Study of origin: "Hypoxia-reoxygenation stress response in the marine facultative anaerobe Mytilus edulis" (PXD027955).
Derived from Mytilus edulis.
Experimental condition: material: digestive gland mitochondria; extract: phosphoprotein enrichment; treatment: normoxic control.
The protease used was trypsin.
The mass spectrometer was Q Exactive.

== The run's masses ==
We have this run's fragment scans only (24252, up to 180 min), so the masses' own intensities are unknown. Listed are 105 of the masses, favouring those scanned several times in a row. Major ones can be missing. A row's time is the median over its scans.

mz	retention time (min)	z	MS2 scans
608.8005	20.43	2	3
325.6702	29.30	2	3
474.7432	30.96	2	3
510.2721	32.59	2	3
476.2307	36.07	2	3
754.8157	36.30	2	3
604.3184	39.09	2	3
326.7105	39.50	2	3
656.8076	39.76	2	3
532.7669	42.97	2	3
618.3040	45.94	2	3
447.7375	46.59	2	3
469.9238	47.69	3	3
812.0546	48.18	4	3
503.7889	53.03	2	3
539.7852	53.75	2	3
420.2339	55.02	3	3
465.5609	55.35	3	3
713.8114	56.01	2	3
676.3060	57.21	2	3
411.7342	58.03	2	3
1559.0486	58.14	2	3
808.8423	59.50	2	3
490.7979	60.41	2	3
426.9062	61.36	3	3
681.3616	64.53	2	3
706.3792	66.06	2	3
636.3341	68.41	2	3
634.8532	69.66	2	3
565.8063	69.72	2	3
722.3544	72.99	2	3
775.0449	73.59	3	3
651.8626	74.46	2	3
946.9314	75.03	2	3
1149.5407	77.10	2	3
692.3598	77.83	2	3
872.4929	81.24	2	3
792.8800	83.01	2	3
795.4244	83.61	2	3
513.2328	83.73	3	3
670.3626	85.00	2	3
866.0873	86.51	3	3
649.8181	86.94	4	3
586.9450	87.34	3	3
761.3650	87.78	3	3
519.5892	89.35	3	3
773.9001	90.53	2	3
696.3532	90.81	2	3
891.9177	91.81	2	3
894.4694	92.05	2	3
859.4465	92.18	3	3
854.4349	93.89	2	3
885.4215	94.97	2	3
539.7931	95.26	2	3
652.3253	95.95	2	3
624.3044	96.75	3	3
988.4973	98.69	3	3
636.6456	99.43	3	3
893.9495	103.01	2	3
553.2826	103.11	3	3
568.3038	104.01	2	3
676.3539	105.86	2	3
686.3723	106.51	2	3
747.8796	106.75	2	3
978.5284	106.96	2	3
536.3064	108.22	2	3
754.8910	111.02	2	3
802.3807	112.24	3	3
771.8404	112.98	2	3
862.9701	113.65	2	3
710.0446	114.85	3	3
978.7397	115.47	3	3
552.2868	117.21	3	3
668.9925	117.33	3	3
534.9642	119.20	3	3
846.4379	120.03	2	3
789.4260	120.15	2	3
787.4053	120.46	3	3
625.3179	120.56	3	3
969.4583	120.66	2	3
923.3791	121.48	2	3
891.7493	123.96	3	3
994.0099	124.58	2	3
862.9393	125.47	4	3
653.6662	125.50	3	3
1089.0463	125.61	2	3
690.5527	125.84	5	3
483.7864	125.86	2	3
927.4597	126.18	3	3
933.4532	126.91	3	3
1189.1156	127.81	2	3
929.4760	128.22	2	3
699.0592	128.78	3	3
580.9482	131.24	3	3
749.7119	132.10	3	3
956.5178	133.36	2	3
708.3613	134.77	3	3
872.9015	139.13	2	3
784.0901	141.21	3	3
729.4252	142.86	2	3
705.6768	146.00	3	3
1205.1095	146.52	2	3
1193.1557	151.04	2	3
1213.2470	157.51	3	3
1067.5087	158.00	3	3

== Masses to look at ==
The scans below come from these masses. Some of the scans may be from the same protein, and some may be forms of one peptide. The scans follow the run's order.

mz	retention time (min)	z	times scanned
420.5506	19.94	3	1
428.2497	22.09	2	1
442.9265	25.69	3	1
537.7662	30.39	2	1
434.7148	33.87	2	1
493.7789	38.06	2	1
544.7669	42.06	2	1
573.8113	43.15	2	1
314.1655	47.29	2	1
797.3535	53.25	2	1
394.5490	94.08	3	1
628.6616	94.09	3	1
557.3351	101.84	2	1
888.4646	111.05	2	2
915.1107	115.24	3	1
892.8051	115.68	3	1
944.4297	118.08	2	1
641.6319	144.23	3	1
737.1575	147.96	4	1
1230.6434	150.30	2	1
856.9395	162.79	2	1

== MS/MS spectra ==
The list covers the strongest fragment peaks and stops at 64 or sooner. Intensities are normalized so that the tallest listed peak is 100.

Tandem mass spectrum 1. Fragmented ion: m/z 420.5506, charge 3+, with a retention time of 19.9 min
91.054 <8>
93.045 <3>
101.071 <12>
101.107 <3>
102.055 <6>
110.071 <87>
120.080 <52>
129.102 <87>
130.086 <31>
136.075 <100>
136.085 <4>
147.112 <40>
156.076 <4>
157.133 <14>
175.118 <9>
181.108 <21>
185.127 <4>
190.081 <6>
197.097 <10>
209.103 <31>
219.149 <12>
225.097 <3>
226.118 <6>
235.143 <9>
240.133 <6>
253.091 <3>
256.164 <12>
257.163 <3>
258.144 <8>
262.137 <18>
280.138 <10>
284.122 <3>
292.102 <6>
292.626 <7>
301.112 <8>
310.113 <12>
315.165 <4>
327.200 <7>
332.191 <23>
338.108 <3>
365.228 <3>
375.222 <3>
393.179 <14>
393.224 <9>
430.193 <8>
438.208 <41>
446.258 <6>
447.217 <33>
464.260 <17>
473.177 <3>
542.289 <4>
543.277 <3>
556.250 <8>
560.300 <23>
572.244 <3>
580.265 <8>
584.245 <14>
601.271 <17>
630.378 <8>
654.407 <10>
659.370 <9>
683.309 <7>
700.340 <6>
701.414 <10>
Annotation: y1 = 147.112, y3 = 332.191, y4 = 447.217, y5 = 560.300, y6 = 659.370, b4 = 438.208, b5 = 601.271, b6 = 700.340, y1-H2O = 129.102, y1-NH3 = 130.086, y2-NH3 = 258.144, y3-NH3 = 315.165, y4-NH3 = 430.193, y5-NH3 = 543.277, b3-NH3 = 284.122, b5-NH3 = 584.245, b5-NH3²⁺ = 292.626, b6-NH3 = 683.309, a1 = 101.107, internal-DH-CO = 225.097, internal-DH = 253.091, internal-N[Deamidated]GQ = 301.112, internal-GDH = 310.113, internal-GDHY = 473.177, Imm-Q = 101.071, Imm-H = 110.071, Imm-Y = 136.075
Candidates, best first:
1) KGDHYVLN[Deamidated]GQK (99%)

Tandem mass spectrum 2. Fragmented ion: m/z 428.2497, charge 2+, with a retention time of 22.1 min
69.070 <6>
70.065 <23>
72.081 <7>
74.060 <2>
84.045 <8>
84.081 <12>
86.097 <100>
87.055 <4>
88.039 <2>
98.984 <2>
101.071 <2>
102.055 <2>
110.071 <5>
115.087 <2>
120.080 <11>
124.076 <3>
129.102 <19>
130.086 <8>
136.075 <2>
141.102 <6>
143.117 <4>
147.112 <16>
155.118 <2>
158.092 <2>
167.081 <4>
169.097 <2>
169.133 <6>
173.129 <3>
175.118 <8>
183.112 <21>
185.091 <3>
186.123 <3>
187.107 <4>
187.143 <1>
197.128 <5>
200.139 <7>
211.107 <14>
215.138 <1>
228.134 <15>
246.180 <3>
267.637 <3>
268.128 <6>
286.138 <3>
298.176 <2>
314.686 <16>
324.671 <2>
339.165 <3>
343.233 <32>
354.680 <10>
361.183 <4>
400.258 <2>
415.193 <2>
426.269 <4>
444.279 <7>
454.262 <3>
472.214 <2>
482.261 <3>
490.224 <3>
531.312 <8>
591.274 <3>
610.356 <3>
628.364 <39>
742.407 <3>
Annotation: y1 = 147.112, y2 = 246.180, y3 = 343.233, y4 = 444.279, y5 = 531.312, y6 = 628.364, y6²⁺ = 314.686, y7 = 742.407, b2 = 228.134, y1-H2O = 129.102, y1-NH3 = 130.086, y4-H2O = 426.269, y6-H2O = 610.356, b2-NH3 = 211.107, a2 = 200.139, internal-PS-H2O = 167.081, internal-PV-CO = 169.133, internal-PS = 185.091, internal-PV = 197.128, internal-PST-H2O = 268.128, internal-PST = 286.138, internal-TPV = 298.176, internal-PSTPV = 482.261, Imm-P = 70.065, Imm-V = 72.081, Imm-T = 74.060, Imm-K-NH3 = 84.081, Imm-L/I = 86.097, Imm-N = 87.055
Candidates, best first:
1) INPSTPVK (99%)

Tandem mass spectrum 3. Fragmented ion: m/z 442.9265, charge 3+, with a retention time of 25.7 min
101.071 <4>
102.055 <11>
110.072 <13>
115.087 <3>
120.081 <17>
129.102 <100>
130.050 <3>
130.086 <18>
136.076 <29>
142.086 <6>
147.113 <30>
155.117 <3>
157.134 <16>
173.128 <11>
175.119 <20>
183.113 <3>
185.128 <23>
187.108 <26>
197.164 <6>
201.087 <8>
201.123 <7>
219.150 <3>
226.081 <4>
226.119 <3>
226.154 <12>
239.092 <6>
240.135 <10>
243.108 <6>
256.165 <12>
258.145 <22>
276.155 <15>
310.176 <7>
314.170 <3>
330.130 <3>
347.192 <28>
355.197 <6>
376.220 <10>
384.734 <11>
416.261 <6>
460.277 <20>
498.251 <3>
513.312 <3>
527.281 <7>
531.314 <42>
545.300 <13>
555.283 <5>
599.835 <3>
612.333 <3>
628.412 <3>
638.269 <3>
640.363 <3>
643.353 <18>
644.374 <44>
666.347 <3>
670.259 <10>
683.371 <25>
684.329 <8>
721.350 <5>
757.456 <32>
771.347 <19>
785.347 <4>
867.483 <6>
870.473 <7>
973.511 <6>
Annotation: y1 = 147.113, y2 = 276.155, y3 = 347.192, y4 = 460.277, y5 = 531.314, y9 = 973.511, y11²⁺ = 599.835, b2 = 226.154, b5 = 612.333, b6 = 683.371, b8 = 867.483, y1-H2O = 129.102, y1-NH3 = 130.086, y2-H2O = 258.145, b6-NH3 = 666.347, internal-AIA = 256.165, internal-EAI = 314.170, internal-EEA = 330.130, internal-PKE = 355.197, Imm-E = 102.055
Candidates, best first:
1) KPKEEAIALAEK (99%)

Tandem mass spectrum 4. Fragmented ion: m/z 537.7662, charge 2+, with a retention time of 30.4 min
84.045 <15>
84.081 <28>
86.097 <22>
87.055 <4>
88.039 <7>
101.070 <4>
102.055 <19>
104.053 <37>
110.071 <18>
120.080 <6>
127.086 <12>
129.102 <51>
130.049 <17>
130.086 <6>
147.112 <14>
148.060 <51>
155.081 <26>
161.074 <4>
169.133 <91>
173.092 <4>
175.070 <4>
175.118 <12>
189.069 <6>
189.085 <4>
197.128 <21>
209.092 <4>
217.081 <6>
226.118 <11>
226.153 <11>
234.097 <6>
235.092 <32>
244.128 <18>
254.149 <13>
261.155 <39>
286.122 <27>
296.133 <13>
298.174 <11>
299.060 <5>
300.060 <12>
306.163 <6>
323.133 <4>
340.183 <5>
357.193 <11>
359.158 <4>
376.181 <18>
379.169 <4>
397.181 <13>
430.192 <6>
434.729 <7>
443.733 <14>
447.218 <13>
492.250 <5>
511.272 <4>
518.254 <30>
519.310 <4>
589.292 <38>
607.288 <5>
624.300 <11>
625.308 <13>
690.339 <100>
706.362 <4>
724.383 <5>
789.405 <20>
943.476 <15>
Annotation: y1 = 147.112, y2 = 261.155, y3 = 376.181, y4 = 447.218, y5 = 518.254, y6 = 589.292, y7 = 690.339, y8 = 789.405, y9²⁺ = 443.733, y10 = 943.476, b2 = 189.069, b3 = 286.122, y1-H2O = 129.102, y1-NH3 = 130.086, y2-NH3 = 244.128, y3-NH3 = 359.158, y4-NH3 = 430.192, y9-H2O²⁺ = 434.729, a2 = 161.074, internal-GPV = 254.149, internal-PVT = 298.174, Imm-K-NH3 = 84.081, Imm-N = 87.055, Imm-D = 88.039, Imm-M = 104.053
Candidates, best first:
1) MGPVTAAADNK (99%)

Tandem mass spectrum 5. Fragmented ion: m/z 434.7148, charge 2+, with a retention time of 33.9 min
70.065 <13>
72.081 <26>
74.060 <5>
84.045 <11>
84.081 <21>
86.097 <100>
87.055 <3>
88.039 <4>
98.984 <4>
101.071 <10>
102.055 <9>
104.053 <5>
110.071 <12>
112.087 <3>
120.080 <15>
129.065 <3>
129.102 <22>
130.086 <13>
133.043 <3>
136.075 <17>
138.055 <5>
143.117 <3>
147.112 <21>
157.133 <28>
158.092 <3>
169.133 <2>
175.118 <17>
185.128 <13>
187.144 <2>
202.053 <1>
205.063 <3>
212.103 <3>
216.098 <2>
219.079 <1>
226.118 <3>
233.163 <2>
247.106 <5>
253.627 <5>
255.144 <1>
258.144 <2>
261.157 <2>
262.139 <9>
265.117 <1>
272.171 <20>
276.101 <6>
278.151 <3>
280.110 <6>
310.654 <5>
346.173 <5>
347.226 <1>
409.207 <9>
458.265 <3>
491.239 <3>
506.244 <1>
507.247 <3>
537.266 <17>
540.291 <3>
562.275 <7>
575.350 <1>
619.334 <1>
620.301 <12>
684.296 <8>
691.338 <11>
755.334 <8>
Annotation: y1 = 147.112, y2 = 262.139, y3 = 409.207, y5 = 537.266, y6 = 684.296, y7 = 755.334, b2 = 185.128, y1-H2O = 129.102, y1-NH3 = 130.086, y6-CH4SO = 620.301, y7-CH4SO = 691.338, a2 = 157.133, internal-GA-CO = 101.071, internal-GA = 129.065, internal-M[Oxidation]G = 205.063, internal-AM[Oxidation] = 219.079, internal-AM[Oxidation]G = 276.101, Imm-K-NH3 = 84.081, Imm-L/I = 86.097, Imm-D = 88.039, Imm-M = 104.053, Imm-F = 120.080
Candidates, best first:
1) LAM[Oxidation]GAFDK (99%)

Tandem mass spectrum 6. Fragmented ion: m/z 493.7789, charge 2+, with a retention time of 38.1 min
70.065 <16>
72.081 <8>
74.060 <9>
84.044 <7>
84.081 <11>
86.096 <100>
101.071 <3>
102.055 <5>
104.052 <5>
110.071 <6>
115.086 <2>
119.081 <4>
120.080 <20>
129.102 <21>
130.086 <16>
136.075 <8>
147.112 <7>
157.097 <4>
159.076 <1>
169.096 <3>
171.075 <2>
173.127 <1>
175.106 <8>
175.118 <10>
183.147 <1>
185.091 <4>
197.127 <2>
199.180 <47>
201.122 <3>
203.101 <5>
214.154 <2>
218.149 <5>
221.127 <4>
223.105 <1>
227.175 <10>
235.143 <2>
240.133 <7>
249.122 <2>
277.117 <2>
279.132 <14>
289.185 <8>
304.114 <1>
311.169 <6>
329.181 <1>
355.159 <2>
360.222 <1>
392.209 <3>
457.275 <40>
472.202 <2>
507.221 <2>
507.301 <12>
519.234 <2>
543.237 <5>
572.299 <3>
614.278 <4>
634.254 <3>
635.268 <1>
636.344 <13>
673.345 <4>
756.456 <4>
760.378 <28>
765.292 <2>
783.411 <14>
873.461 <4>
Annotation: y1 = 147.112, y2 = 218.149, y3 = 289.185, y4 = 360.222, y5 = 457.275, y6 = 572.299, y7 = 673.345, y8 = 760.378, y9 = 873.461, b2 = 227.175, y1-H2O = 129.102, y1-NH3 = 130.086, y2-NH3 = 201.122, a2 = 199.180, internal-PA = 169.096, internal-PAA = 240.133, internal-STD = 304.114, internal-PAAA = 311.169, internal-DPAA = 355.159, Imm-P = 70.065, Imm-T = 74.060, Imm-K-NH3 = 84.081, Imm-L/I = 86.096
Candidates, best first:
1) LLSTDPAAAK (99%)

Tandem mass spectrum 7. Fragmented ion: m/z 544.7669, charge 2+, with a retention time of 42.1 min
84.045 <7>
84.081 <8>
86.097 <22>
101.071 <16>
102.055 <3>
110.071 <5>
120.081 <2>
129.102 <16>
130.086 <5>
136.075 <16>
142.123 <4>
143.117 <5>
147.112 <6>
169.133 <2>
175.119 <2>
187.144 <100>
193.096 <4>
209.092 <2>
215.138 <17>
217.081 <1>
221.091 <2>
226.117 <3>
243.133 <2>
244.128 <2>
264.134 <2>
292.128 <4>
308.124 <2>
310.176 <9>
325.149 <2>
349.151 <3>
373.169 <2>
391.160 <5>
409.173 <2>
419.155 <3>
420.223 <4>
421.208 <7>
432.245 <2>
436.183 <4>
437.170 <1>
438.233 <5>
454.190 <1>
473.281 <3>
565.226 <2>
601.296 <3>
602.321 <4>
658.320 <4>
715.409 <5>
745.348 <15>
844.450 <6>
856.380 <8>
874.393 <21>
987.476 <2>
Annotation: y1 = 147.112, y2 = 310.176, y3 = 438.233, y4 = 601.296, y5 = 658.320, y6 = 745.348, y7 = 874.393, y8 = 987.476, b2 = 215.138, y1-H2O = 129.102, y1-NH3 = 130.086, y3-H2O = 420.223, y3-NH3 = 421.208, y7-H2O = 856.380, a2 = 187.144, internal-GY-CO = 193.096, internal-ES = 217.081, internal-GY = 221.091, internal-LE = 243.133, internal-YQ-CO = 264.134, internal-YQ = 292.128, internal-SGY = 308.124, internal-GYQ = 349.151, internal-SGYQ = 436.183, Imm-E-H2O = 84.045, Imm-K-NH3 = 84.081, Imm-L/I = 86.097, Imm-Q = 101.071, Imm-E = 102.055, Imm-Y = 136.075
Candidates, best first:
1) TLESGYQYK (99%)
Probably mixed in: DKELEALNR (2+), giving y1 = 175.119, b2 = 244.128, b3 = 373.169, y4 = 473.281, y5 = 602.321, y6 = 715.409, y7 = 844.450

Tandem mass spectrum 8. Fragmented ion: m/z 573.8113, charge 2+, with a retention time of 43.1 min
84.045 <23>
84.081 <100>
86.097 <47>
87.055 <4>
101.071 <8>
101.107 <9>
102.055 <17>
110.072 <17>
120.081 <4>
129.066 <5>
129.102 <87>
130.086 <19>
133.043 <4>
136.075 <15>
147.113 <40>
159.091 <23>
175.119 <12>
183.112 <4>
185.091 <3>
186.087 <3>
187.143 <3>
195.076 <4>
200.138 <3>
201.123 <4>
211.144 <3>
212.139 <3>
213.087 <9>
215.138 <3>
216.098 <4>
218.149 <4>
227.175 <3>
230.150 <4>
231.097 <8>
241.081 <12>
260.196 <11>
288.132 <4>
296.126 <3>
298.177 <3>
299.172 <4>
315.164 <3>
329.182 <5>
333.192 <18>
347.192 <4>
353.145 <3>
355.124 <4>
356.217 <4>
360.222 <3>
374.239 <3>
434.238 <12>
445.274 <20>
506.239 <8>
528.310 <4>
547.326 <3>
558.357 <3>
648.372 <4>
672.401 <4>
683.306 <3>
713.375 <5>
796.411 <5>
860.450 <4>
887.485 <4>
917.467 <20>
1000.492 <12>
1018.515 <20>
Annotation: y1 = 147.113, y2 = 333.192, y3 = 434.238, y4 = 547.326, y5 = 648.372, y7 = 860.450, y8 = 917.467, y9 = 1018.515, b2 = 230.150, b7 = 713.375, y1-H2O = 129.102, y1-NH3 = 130.086, b2-H2O = 212.139, b8-H2O = 796.411, a1 = 101.107, Imm-K-NH3 = 84.081, Imm-L/I = 86.097, Imm-W = 159.091
Candidates, best first:
1) KTGPDTITWK (99%)

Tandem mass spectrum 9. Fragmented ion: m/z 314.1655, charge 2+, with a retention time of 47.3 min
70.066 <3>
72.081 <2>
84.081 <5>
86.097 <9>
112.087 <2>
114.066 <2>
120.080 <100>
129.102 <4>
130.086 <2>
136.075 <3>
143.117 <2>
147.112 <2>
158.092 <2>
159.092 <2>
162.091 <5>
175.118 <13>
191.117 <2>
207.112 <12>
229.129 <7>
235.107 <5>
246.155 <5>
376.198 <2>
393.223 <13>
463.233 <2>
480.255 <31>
Annotation: no ion series assigned
Candidates, best first: no confident match

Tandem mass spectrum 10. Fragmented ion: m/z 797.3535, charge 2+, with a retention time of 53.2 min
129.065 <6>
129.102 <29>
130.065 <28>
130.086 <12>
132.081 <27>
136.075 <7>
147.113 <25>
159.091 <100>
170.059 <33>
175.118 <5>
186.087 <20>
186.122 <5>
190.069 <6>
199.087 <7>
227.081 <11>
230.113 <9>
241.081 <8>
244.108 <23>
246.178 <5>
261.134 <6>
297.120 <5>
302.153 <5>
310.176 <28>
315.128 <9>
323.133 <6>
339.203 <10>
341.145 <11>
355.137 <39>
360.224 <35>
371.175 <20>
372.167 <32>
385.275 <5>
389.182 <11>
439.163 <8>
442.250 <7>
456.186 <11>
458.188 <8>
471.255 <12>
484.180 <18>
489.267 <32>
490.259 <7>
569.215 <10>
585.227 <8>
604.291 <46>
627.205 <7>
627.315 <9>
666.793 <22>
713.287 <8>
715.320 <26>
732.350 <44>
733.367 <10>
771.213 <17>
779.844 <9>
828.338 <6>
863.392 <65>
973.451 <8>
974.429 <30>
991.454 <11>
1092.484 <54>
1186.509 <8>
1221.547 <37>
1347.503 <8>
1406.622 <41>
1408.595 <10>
Annotation: y1 = 147.113, y2 = 246.178, y3 = 360.224, y4 = 489.267, y5 = 604.291, y6 = 732.350, y7 = 863.392, y8 = 991.454, y9 = 1092.484, y10 = 1221.547, y12 = 1406.622, b2 = 244.108, b3 = 372.167, b11 = 1347.503, y1-H2O = 129.102, y1-NH3 = 130.086, y4-H2O = 471.255, y6-NH3 = 715.320, y8-H2O = 973.451, y8-NH3 = 974.429, y11-NH3²⁺ = 666.793, b3-NH3 = 355.137, b4-NH3 = 484.180, b5-NH3 = 585.227, b6-NH3 = 713.287, internal-GQ = 186.087, internal-TQ = 230.113, internal-GQE-H2O = 297.120, internal-GQE = 315.128, internal-DENV = 458.188, Imm-W = 159.091
Candidates, best first:
1) WGQETQMQDENVK picked at isotope +1 (99%)

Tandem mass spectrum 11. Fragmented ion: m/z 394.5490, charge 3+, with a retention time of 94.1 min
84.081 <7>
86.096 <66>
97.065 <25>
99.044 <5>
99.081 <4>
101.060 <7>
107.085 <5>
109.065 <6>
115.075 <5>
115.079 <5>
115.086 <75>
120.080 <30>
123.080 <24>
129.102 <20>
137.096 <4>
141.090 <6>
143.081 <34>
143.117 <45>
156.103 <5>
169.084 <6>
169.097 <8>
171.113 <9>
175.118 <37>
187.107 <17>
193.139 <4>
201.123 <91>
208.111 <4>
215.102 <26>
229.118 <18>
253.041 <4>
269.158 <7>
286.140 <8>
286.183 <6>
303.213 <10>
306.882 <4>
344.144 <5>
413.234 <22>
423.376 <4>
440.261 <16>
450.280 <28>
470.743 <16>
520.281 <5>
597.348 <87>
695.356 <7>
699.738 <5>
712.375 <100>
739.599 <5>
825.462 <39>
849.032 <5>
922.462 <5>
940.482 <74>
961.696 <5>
Annotation: y1 = 175.118, y2 = 303.213, y3 = 450.280, y4 = 597.348, y5 = 712.375, y6 = 825.462, y6²⁺ = 413.234, y7 = 940.482, y7²⁺ = 470.743, y8²⁺ = 520.281, b2 = 143.081, y2-NH3 = 286.183, y5-NH3 = 695.356, a2 = 115.086, internal-AV-CO = 143.117, internal-AV = 171.113, internal-VD-CO = 187.107, internal-DL-CO = 201.123, internal-VD = 215.102, internal-DL = 229.118, internal-AVD = 286.140, internal-DLD = 344.144, Imm-K-NH3 = 84.081, Imm-L/I = 86.096, Imm-F = 120.080
Candidates, best first:
1) AAVDLDFFKR (99%)

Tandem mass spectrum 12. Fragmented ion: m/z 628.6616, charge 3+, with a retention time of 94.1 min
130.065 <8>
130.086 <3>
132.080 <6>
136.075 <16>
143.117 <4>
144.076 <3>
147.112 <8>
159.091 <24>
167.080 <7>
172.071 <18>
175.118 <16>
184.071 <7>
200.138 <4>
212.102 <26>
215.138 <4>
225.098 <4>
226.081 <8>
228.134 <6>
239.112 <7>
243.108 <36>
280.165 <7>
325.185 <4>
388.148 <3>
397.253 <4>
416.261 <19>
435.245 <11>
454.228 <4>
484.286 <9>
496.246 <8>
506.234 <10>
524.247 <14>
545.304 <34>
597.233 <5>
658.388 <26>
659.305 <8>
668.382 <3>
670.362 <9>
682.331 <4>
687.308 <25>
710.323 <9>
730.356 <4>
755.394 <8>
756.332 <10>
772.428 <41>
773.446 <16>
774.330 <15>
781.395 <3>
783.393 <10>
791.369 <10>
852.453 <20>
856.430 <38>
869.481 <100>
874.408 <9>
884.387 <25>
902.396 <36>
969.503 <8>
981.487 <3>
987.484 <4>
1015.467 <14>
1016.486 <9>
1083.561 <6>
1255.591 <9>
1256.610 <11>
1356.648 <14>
Annotation: y1 = 175.118, y3 = 416.261, y4 = 545.304, y5 = 658.388, y6 = 772.428, y7 = 869.481, y7²⁺ = 435.245, b5 = 524.247, b6 = 687.308, b7 = 774.330, b8 = 902.396, y6-NH3 = 755.394, y7-NH3 = 852.453, b5-H2O = 506.234, b7-H2O = 756.332, b8-H2O = 884.387, a8 = 874.408, internal-NI-CO = 200.138, internal-PN = 212.102, internal-LT = 215.138, internal-NI = 228.134, internal-TH = 239.112, internal-LPN = 325.185, internal-PNIE = 454.228, Imm-Y = 136.075
Candidates, best first:
1) DGLTHYSQLPNIEQLR (99%)
Probably mixed in: NGAVWTGDNIGEWSHLK (3+), giving y1 = 147.112, b2 = 172.071, b3 = 243.108, y3 = 397.253, y4 = 484.286, y5 = 670.362, y7 = 856.430, y9 = 1083.561, y12 = 1356.648

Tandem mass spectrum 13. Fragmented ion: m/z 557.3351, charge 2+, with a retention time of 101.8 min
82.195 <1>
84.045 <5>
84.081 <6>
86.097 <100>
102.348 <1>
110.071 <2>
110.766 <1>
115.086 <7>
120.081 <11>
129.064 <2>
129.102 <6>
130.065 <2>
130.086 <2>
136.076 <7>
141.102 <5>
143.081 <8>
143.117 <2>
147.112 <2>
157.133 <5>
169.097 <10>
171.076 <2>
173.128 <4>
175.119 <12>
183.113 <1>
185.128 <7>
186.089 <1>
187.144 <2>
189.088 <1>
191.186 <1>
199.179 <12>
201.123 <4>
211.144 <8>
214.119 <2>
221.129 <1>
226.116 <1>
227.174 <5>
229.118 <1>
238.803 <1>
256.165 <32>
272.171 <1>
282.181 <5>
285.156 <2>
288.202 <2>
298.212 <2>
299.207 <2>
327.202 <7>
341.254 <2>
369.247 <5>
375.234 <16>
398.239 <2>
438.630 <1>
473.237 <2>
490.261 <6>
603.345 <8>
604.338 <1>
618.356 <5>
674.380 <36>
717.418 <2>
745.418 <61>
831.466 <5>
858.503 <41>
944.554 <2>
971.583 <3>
Annotation: y1 = 175.119, y2 = 288.202, y3 = 375.234, y4 = 490.261, y5 = 603.345, y6 = 674.380, y7 = 745.418, y8 = 858.503, y9 = 971.583, b2 = 143.081, b3 = 256.165, b4 = 369.247, y4-NH3 = 473.237, a2 = 115.086, a4 = 341.254, internal-AI-CO = 157.133, internal-SL-CO = 173.128, internal-SL-H2O = 183.113, internal-AI = 185.128, internal-IL-CO = 199.179, internal-SL = 201.123, internal-IL = 227.174, internal-ID = 229.118, internal-AIL = 298.212, Imm-L/I = 86.097
Candidates, best first:
1) AAILAAIDSLR (99%)

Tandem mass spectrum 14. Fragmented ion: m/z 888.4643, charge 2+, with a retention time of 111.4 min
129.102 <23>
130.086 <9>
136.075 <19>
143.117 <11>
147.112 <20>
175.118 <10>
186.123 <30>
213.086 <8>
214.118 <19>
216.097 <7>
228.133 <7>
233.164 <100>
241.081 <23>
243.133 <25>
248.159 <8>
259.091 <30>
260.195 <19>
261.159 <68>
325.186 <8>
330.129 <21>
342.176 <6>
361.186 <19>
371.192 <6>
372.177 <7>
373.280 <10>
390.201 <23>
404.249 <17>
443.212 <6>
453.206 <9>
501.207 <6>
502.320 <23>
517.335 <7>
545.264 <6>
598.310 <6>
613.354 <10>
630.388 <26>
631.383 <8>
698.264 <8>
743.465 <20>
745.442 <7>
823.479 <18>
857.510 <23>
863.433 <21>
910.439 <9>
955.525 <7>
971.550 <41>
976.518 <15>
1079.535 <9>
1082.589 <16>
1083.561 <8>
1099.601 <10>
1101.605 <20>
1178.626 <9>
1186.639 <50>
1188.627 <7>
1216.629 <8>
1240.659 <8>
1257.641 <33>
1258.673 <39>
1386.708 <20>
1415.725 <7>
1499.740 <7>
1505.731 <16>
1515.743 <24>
Annotation: y1 = 147.112, y2 = 260.195, y3 = 373.280, y4 = 502.320, y5 = 630.388, y6 = 743.465, y7 = 857.510, y8 = 971.550, y9 = 1099.601, y10 = 1186.639, y12 = 1386.708, y13 = 1515.743, b2 = 261.159, b3 = 390.201, y1-H2O = 129.102, y1-NH3 = 130.086, y5-NH3 = 613.354, y9-NH3 = 1082.589, y11-NH3 = 1240.659, a2 = 233.164, internal-SQ = 216.097, internal-NL = 228.133, internal-EE-H2O = 241.081, internal-LE = 243.133, internal-EE = 259.091, internal-EEA = 330.129, internal-NNL = 342.176, internal-LQE = 371.192, internal-LEE = 372.177, internal-LEEA = 443.212
Candidates, best first:
1) FLEEASQNNLQELLK (99%)
Probably mixed in: NVFAQDENIDIIGVTK (2+), giving b2 = 214.118, y2 = 248.159, b3 = 361.186, y4 = 404.249, y5 = 517.335, y7 = 745.442, y10 = 1101.605, y13 = 1415.725

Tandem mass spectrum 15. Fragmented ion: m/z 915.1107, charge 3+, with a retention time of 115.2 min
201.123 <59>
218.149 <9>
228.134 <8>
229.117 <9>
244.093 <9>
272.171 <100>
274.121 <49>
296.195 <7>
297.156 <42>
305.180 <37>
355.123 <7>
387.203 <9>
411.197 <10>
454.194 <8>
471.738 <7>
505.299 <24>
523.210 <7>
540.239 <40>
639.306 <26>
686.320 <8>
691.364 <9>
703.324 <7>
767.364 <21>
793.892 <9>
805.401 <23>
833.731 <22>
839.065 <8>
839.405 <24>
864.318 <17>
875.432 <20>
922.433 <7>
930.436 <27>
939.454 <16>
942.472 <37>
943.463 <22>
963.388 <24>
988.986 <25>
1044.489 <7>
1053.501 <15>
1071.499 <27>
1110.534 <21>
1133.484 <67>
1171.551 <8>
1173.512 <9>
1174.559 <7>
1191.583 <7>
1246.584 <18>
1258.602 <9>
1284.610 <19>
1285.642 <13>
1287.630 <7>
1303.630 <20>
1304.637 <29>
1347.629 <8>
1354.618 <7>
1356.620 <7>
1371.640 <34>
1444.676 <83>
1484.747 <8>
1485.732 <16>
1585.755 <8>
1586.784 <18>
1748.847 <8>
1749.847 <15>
Annotation: y2 = 218.149, y3 = 305.180, y5 = 505.299, y7 = 691.364, y8 = 805.401, y9 = 942.472, y9²⁺ = 471.738, y10 = 1071.499, y12 = 1284.610, y13 = 1371.640, y13²⁺ = 686.320, y14 = 1484.747, y15 = 1585.755, y16 = 1748.847, y23³⁺ = 839.065, b2 = 229.117, b6 = 639.306, y10-H2O = 1053.501, y13-NH3 = 1354.618, y17-NH3²⁺ = 930.436, y19-NH3²⁺ = 1044.489, a2 = 201.123, internal-PAQ = 297.156, internal-PAQN = 411.197, internal-PAQNE = 540.239, y16 iso1 = 1749.847
Candidates, best first:
1) DIPAQNEVQYTISNVEHNADTVSAK (99%)

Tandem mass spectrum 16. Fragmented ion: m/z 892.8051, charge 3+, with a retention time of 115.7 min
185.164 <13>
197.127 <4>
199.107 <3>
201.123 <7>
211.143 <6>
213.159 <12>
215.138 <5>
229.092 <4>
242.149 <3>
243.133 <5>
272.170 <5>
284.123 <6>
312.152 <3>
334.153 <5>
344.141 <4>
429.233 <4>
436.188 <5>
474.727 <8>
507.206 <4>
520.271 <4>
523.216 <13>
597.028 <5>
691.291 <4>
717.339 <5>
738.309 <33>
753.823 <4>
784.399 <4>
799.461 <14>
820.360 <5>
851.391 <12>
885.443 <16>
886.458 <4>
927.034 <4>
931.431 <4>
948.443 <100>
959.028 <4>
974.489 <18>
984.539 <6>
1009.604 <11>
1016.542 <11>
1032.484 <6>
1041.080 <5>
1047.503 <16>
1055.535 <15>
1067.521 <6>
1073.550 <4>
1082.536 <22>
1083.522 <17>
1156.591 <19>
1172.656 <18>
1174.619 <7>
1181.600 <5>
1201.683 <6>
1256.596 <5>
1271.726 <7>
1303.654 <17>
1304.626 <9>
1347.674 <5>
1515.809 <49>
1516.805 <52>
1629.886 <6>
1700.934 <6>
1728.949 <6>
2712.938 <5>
Annotation: y3 = 436.188, y4 = 523.216, y6 = 738.309, y7 = 851.391, y8 = 948.443, y8²⁺ = 474.727, y9 = 1047.503, b2 = 213.159, b4 = 429.233, b7 = 799.461, b9 = 1009.604, b10 = 1172.656, b11 = 1271.726, b13 = 1515.809, y8-NH3 = 931.431, a2 = 185.164, prec-H2O³⁺ = 886.458, internal-VP = 197.127, internal-SI = 201.123, internal-PI = 211.143, internal-IT = 215.138, internal-LE = 243.133, internal-YVED = 507.206, internal-PIYVED = 717.339, b13 iso1 = 1516.805
Candidates, best first:
1) VLESITRPIYVEDIVPISQSC[Carbamidomethyl]EK picked at isotope +1 (99%)

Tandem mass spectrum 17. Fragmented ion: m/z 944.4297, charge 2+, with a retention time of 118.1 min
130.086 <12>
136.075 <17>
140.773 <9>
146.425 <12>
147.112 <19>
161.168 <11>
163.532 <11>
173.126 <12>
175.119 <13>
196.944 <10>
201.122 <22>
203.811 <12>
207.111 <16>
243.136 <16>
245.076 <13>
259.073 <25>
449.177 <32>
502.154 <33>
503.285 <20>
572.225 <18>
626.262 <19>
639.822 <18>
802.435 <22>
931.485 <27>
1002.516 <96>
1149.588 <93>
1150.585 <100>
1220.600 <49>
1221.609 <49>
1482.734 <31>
Annotation: y1 = 175.119, y4 = 503.285, y7 = 802.435, y8 = 931.485, y9 = 1002.516, y10 = 1149.588, y13 = 1482.734, b2-H2O = 259.073, b4-H2O = 502.154, y10 iso1 = 1150.585
Candidates, best first:
1) EM[Oxidation]QDFAFAEVAENTIR picked at isotope +1 (90%)

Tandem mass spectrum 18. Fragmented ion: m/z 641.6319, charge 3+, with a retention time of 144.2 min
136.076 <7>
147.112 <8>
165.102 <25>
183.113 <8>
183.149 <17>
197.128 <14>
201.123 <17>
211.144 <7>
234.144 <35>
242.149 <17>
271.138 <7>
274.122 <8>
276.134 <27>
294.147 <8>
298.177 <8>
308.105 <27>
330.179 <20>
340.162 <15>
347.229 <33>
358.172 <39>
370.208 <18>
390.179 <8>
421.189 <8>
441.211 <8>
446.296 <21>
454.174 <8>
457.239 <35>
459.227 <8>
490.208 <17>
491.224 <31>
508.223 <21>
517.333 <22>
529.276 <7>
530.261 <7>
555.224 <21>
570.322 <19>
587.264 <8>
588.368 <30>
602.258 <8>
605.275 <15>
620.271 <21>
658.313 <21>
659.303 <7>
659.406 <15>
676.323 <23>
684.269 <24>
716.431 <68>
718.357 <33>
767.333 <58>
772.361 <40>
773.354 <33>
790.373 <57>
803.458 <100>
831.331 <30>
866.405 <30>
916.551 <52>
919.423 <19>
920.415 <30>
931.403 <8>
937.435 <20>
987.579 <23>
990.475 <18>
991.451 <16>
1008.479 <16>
Annotation: no ion series assigned
Candidates, best first: unknown

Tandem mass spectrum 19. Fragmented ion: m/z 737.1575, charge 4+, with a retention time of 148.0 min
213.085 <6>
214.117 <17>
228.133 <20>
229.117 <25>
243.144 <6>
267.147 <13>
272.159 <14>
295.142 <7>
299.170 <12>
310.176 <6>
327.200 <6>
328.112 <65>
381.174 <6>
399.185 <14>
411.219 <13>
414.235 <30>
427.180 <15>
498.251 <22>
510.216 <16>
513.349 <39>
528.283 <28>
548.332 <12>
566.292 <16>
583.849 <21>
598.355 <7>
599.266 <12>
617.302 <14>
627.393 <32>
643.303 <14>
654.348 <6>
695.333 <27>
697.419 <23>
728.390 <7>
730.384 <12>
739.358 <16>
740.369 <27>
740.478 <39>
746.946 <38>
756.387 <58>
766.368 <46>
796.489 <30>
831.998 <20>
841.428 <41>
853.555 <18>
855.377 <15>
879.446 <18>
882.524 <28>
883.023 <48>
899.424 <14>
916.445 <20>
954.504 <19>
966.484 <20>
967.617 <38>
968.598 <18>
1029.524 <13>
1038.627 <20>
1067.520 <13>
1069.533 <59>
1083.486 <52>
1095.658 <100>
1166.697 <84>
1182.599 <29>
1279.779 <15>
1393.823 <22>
Annotation: y4 = 513.349, y5 = 627.393, y6 = 740.478, y7 = 853.555, y8 = 967.617, y9 = 1038.627, y10 = 1095.658, y10²⁺ = 548.332, y11 = 1166.697, y11²⁺ = 583.849, y12 = 1279.779, y13 = 1393.823, y13²⁺ = 697.419, y14²⁺ = 746.946, y15²⁺ = 796.489, y16²⁺ = 831.998, y17²⁺ = 882.524, b2 = 229.117, b6 = 643.303, b7 = 756.387, b10 = 1083.486, b7-NH3 = 739.358, a7 = 728.390, internal-PD = 213.085, internal-VN = 214.117, internal-IN = 228.133, internal-NK = 243.144, internal-VTA = 272.159, internal-NLA = 299.170, internal-VNL = 327.200, internal-PDD = 328.112, internal-KN[Deamidated]GI = 414.235, internal-PDDV = 427.180, internal-PDDVTA = 599.266, y17²⁺ iso1 = 883.023
Candidates, best first:
1) DINKN[Deamidated]GIPDDVTAVVNLAGANILNPLKR (75%)
2) DIN[Deamidated]KNGIPDDVTAVVNLAGANILNPLKR (20%)
The peaks do not settle the modification site.

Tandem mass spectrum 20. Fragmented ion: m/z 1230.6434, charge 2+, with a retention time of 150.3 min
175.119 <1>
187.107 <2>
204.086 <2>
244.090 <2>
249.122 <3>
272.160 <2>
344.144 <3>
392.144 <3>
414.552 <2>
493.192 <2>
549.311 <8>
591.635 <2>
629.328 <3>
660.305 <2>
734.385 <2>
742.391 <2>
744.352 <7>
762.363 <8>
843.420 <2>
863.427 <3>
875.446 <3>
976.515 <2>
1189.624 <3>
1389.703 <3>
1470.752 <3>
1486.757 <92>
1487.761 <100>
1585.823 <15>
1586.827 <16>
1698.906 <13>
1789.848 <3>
Annotation: y1 = 175.119, y5 = 549.311, y8 = 863.427, y9 = 976.515, y11 = 1189.624, y13 = 1389.703, y14 = 1486.757, y15 = 1585.823, y16 = 1698.906, b3 = 272.160, b7 = 762.363, b8 = 875.446, b7-H2O = 744.352, internal-EN = 244.090, internal-TF = 249.122, internal-EDV = 344.144, internal-FED = 392.144, internal-TFED = 493.192, y14 iso1 = 1487.761, y15 iso1 = 1586.827
Candidates, best first:
1) GITFEDVLVPAENVLGQEGLGFR (90%)

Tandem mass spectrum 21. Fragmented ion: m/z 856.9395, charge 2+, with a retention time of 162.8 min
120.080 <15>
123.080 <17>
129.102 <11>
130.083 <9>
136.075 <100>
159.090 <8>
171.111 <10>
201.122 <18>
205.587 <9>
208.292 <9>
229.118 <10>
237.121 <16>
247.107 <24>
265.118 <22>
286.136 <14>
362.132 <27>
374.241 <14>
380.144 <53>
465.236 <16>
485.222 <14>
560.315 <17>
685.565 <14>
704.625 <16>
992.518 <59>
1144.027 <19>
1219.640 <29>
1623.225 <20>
Annotation: no ion series assigned
Candidates, best first: no peptide assigned
A peptide near this m/z would explain some peaks: YTDIGAVGFDLWQVK (2+), giving b2 = 265.118, y3 = 374.241, b3 = 380.144, y4 = 560.315, y8 = 992.518, y11 = 1219.640

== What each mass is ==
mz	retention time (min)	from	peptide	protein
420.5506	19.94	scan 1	KGDHYVLN[Deamidated]GQK	Medium-chain specific acyl-CoA dehydrogenase, mitochondrial (A0A8S3UN61)
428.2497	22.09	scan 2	INPSTPVK	RAB1A (A0A8S3RBN7)
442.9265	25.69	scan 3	KPKEEAIALAEK	EEF2 (A0A8S3SWV3)
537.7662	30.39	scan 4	MGPVTAAADNK	RAB1A (A0A8S3RBN7)
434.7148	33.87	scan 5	LAM[Oxidation]GAFDK	Medium-chain specific acyl-CoA dehydrogenase, mitochondrial (A0A8S3UN61)
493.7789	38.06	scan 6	LLSTDPAAAK	AP complex subunit beta (A0A8S3QFL2)
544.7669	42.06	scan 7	TLESGYQYK	K07071 (A0A8S3RI05)
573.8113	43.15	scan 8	KTGPDTITWK	K07071 (A0A8S3RI05)
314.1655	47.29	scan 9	not assigned	-
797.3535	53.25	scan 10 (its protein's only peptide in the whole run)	WGQETQMQDENVK picked at isotope +1	Galectin (A0A8S3RA59) (rests on one peptide)
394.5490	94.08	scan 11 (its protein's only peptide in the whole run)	AAVDLDFFKR	ABCD3 (A0A8S3TNV2) (rests on one peptide)
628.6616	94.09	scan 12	DGLTHYSQLPNIEQLR	Large ribosomal subunit protein uL10m (A0A8S3U6I3)
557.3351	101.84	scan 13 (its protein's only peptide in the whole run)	AAILAAIDSLR	BFAR (A0A8S3SNW9) (rests on one peptide)
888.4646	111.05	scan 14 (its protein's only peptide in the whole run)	FLEEASQNNLQELLK	KPNB1 (A0A8S3TQ48) (rests on one peptide)
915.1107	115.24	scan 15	DIPAQNEVQYTISNVEHNADTVSAK	AP complex subunit beta (A0A8S3QFL2)
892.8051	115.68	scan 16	VLESITRPIYVEDIVPISQSC[Carbamidomethyl]EK picked at isotope +1	Large ribosomal subunit protein uL10m (A0A8S3U6I3)
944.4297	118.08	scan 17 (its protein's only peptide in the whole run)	EM[Oxidation]QDFAFAEVAENTIR picked at isotope +1	Iron-sulfur clusters transporter ABCB7, mitochondrial (A0A8S3R156) (rests on one peptide)
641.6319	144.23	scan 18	not assigned	-
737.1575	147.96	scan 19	DINKN[Deamidated]GIPDDVTAVVNLAGANILNPLKR (site uncertain)	K07071 (A0A8S3RI05)
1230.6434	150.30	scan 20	GITFEDVLVPAENVLGQEGLGFR	Medium-chain specific acyl-CoA dehydrogenase, mitochondrial (A0A8S3UN61)
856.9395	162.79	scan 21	not assigned	-

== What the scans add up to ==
- Scans 1, 5 and 20: 3 peptides of Medium-chain specific acyl-CoA dehydrogenase, mitochondrial (MEDL_58753, A0A8S3UN61). These scans cover residues 187-197 and 257-287 of its 394 residues.
- Scans 2 and 4: 2 peptides of RAB1A (MEDL_18719, A0A8S3RBN7). These scans cover residues 173-183 and 188-195 of its 202 residues.
- Scans 6 and 15: 2 peptides of AP complex subunit beta (MEDL_9246, A0A8S3QFL2). These scans cover residues 530-539 and 847-871 of its 941 residues.
- Scans 7, 8 and 19: 3 peptides of K07071 (MEDL_22467, A0A8S3RI05). These scans cover residues 33-70 and 274-282 of its 295 residues.
- Scans 12 and 16: 2 peptides of Large ribosomal subunit protein uL10m (MEDL_53438, A0A8S3U6I3). These scans cover residues 43-65 and 190-205 of its 249 residues.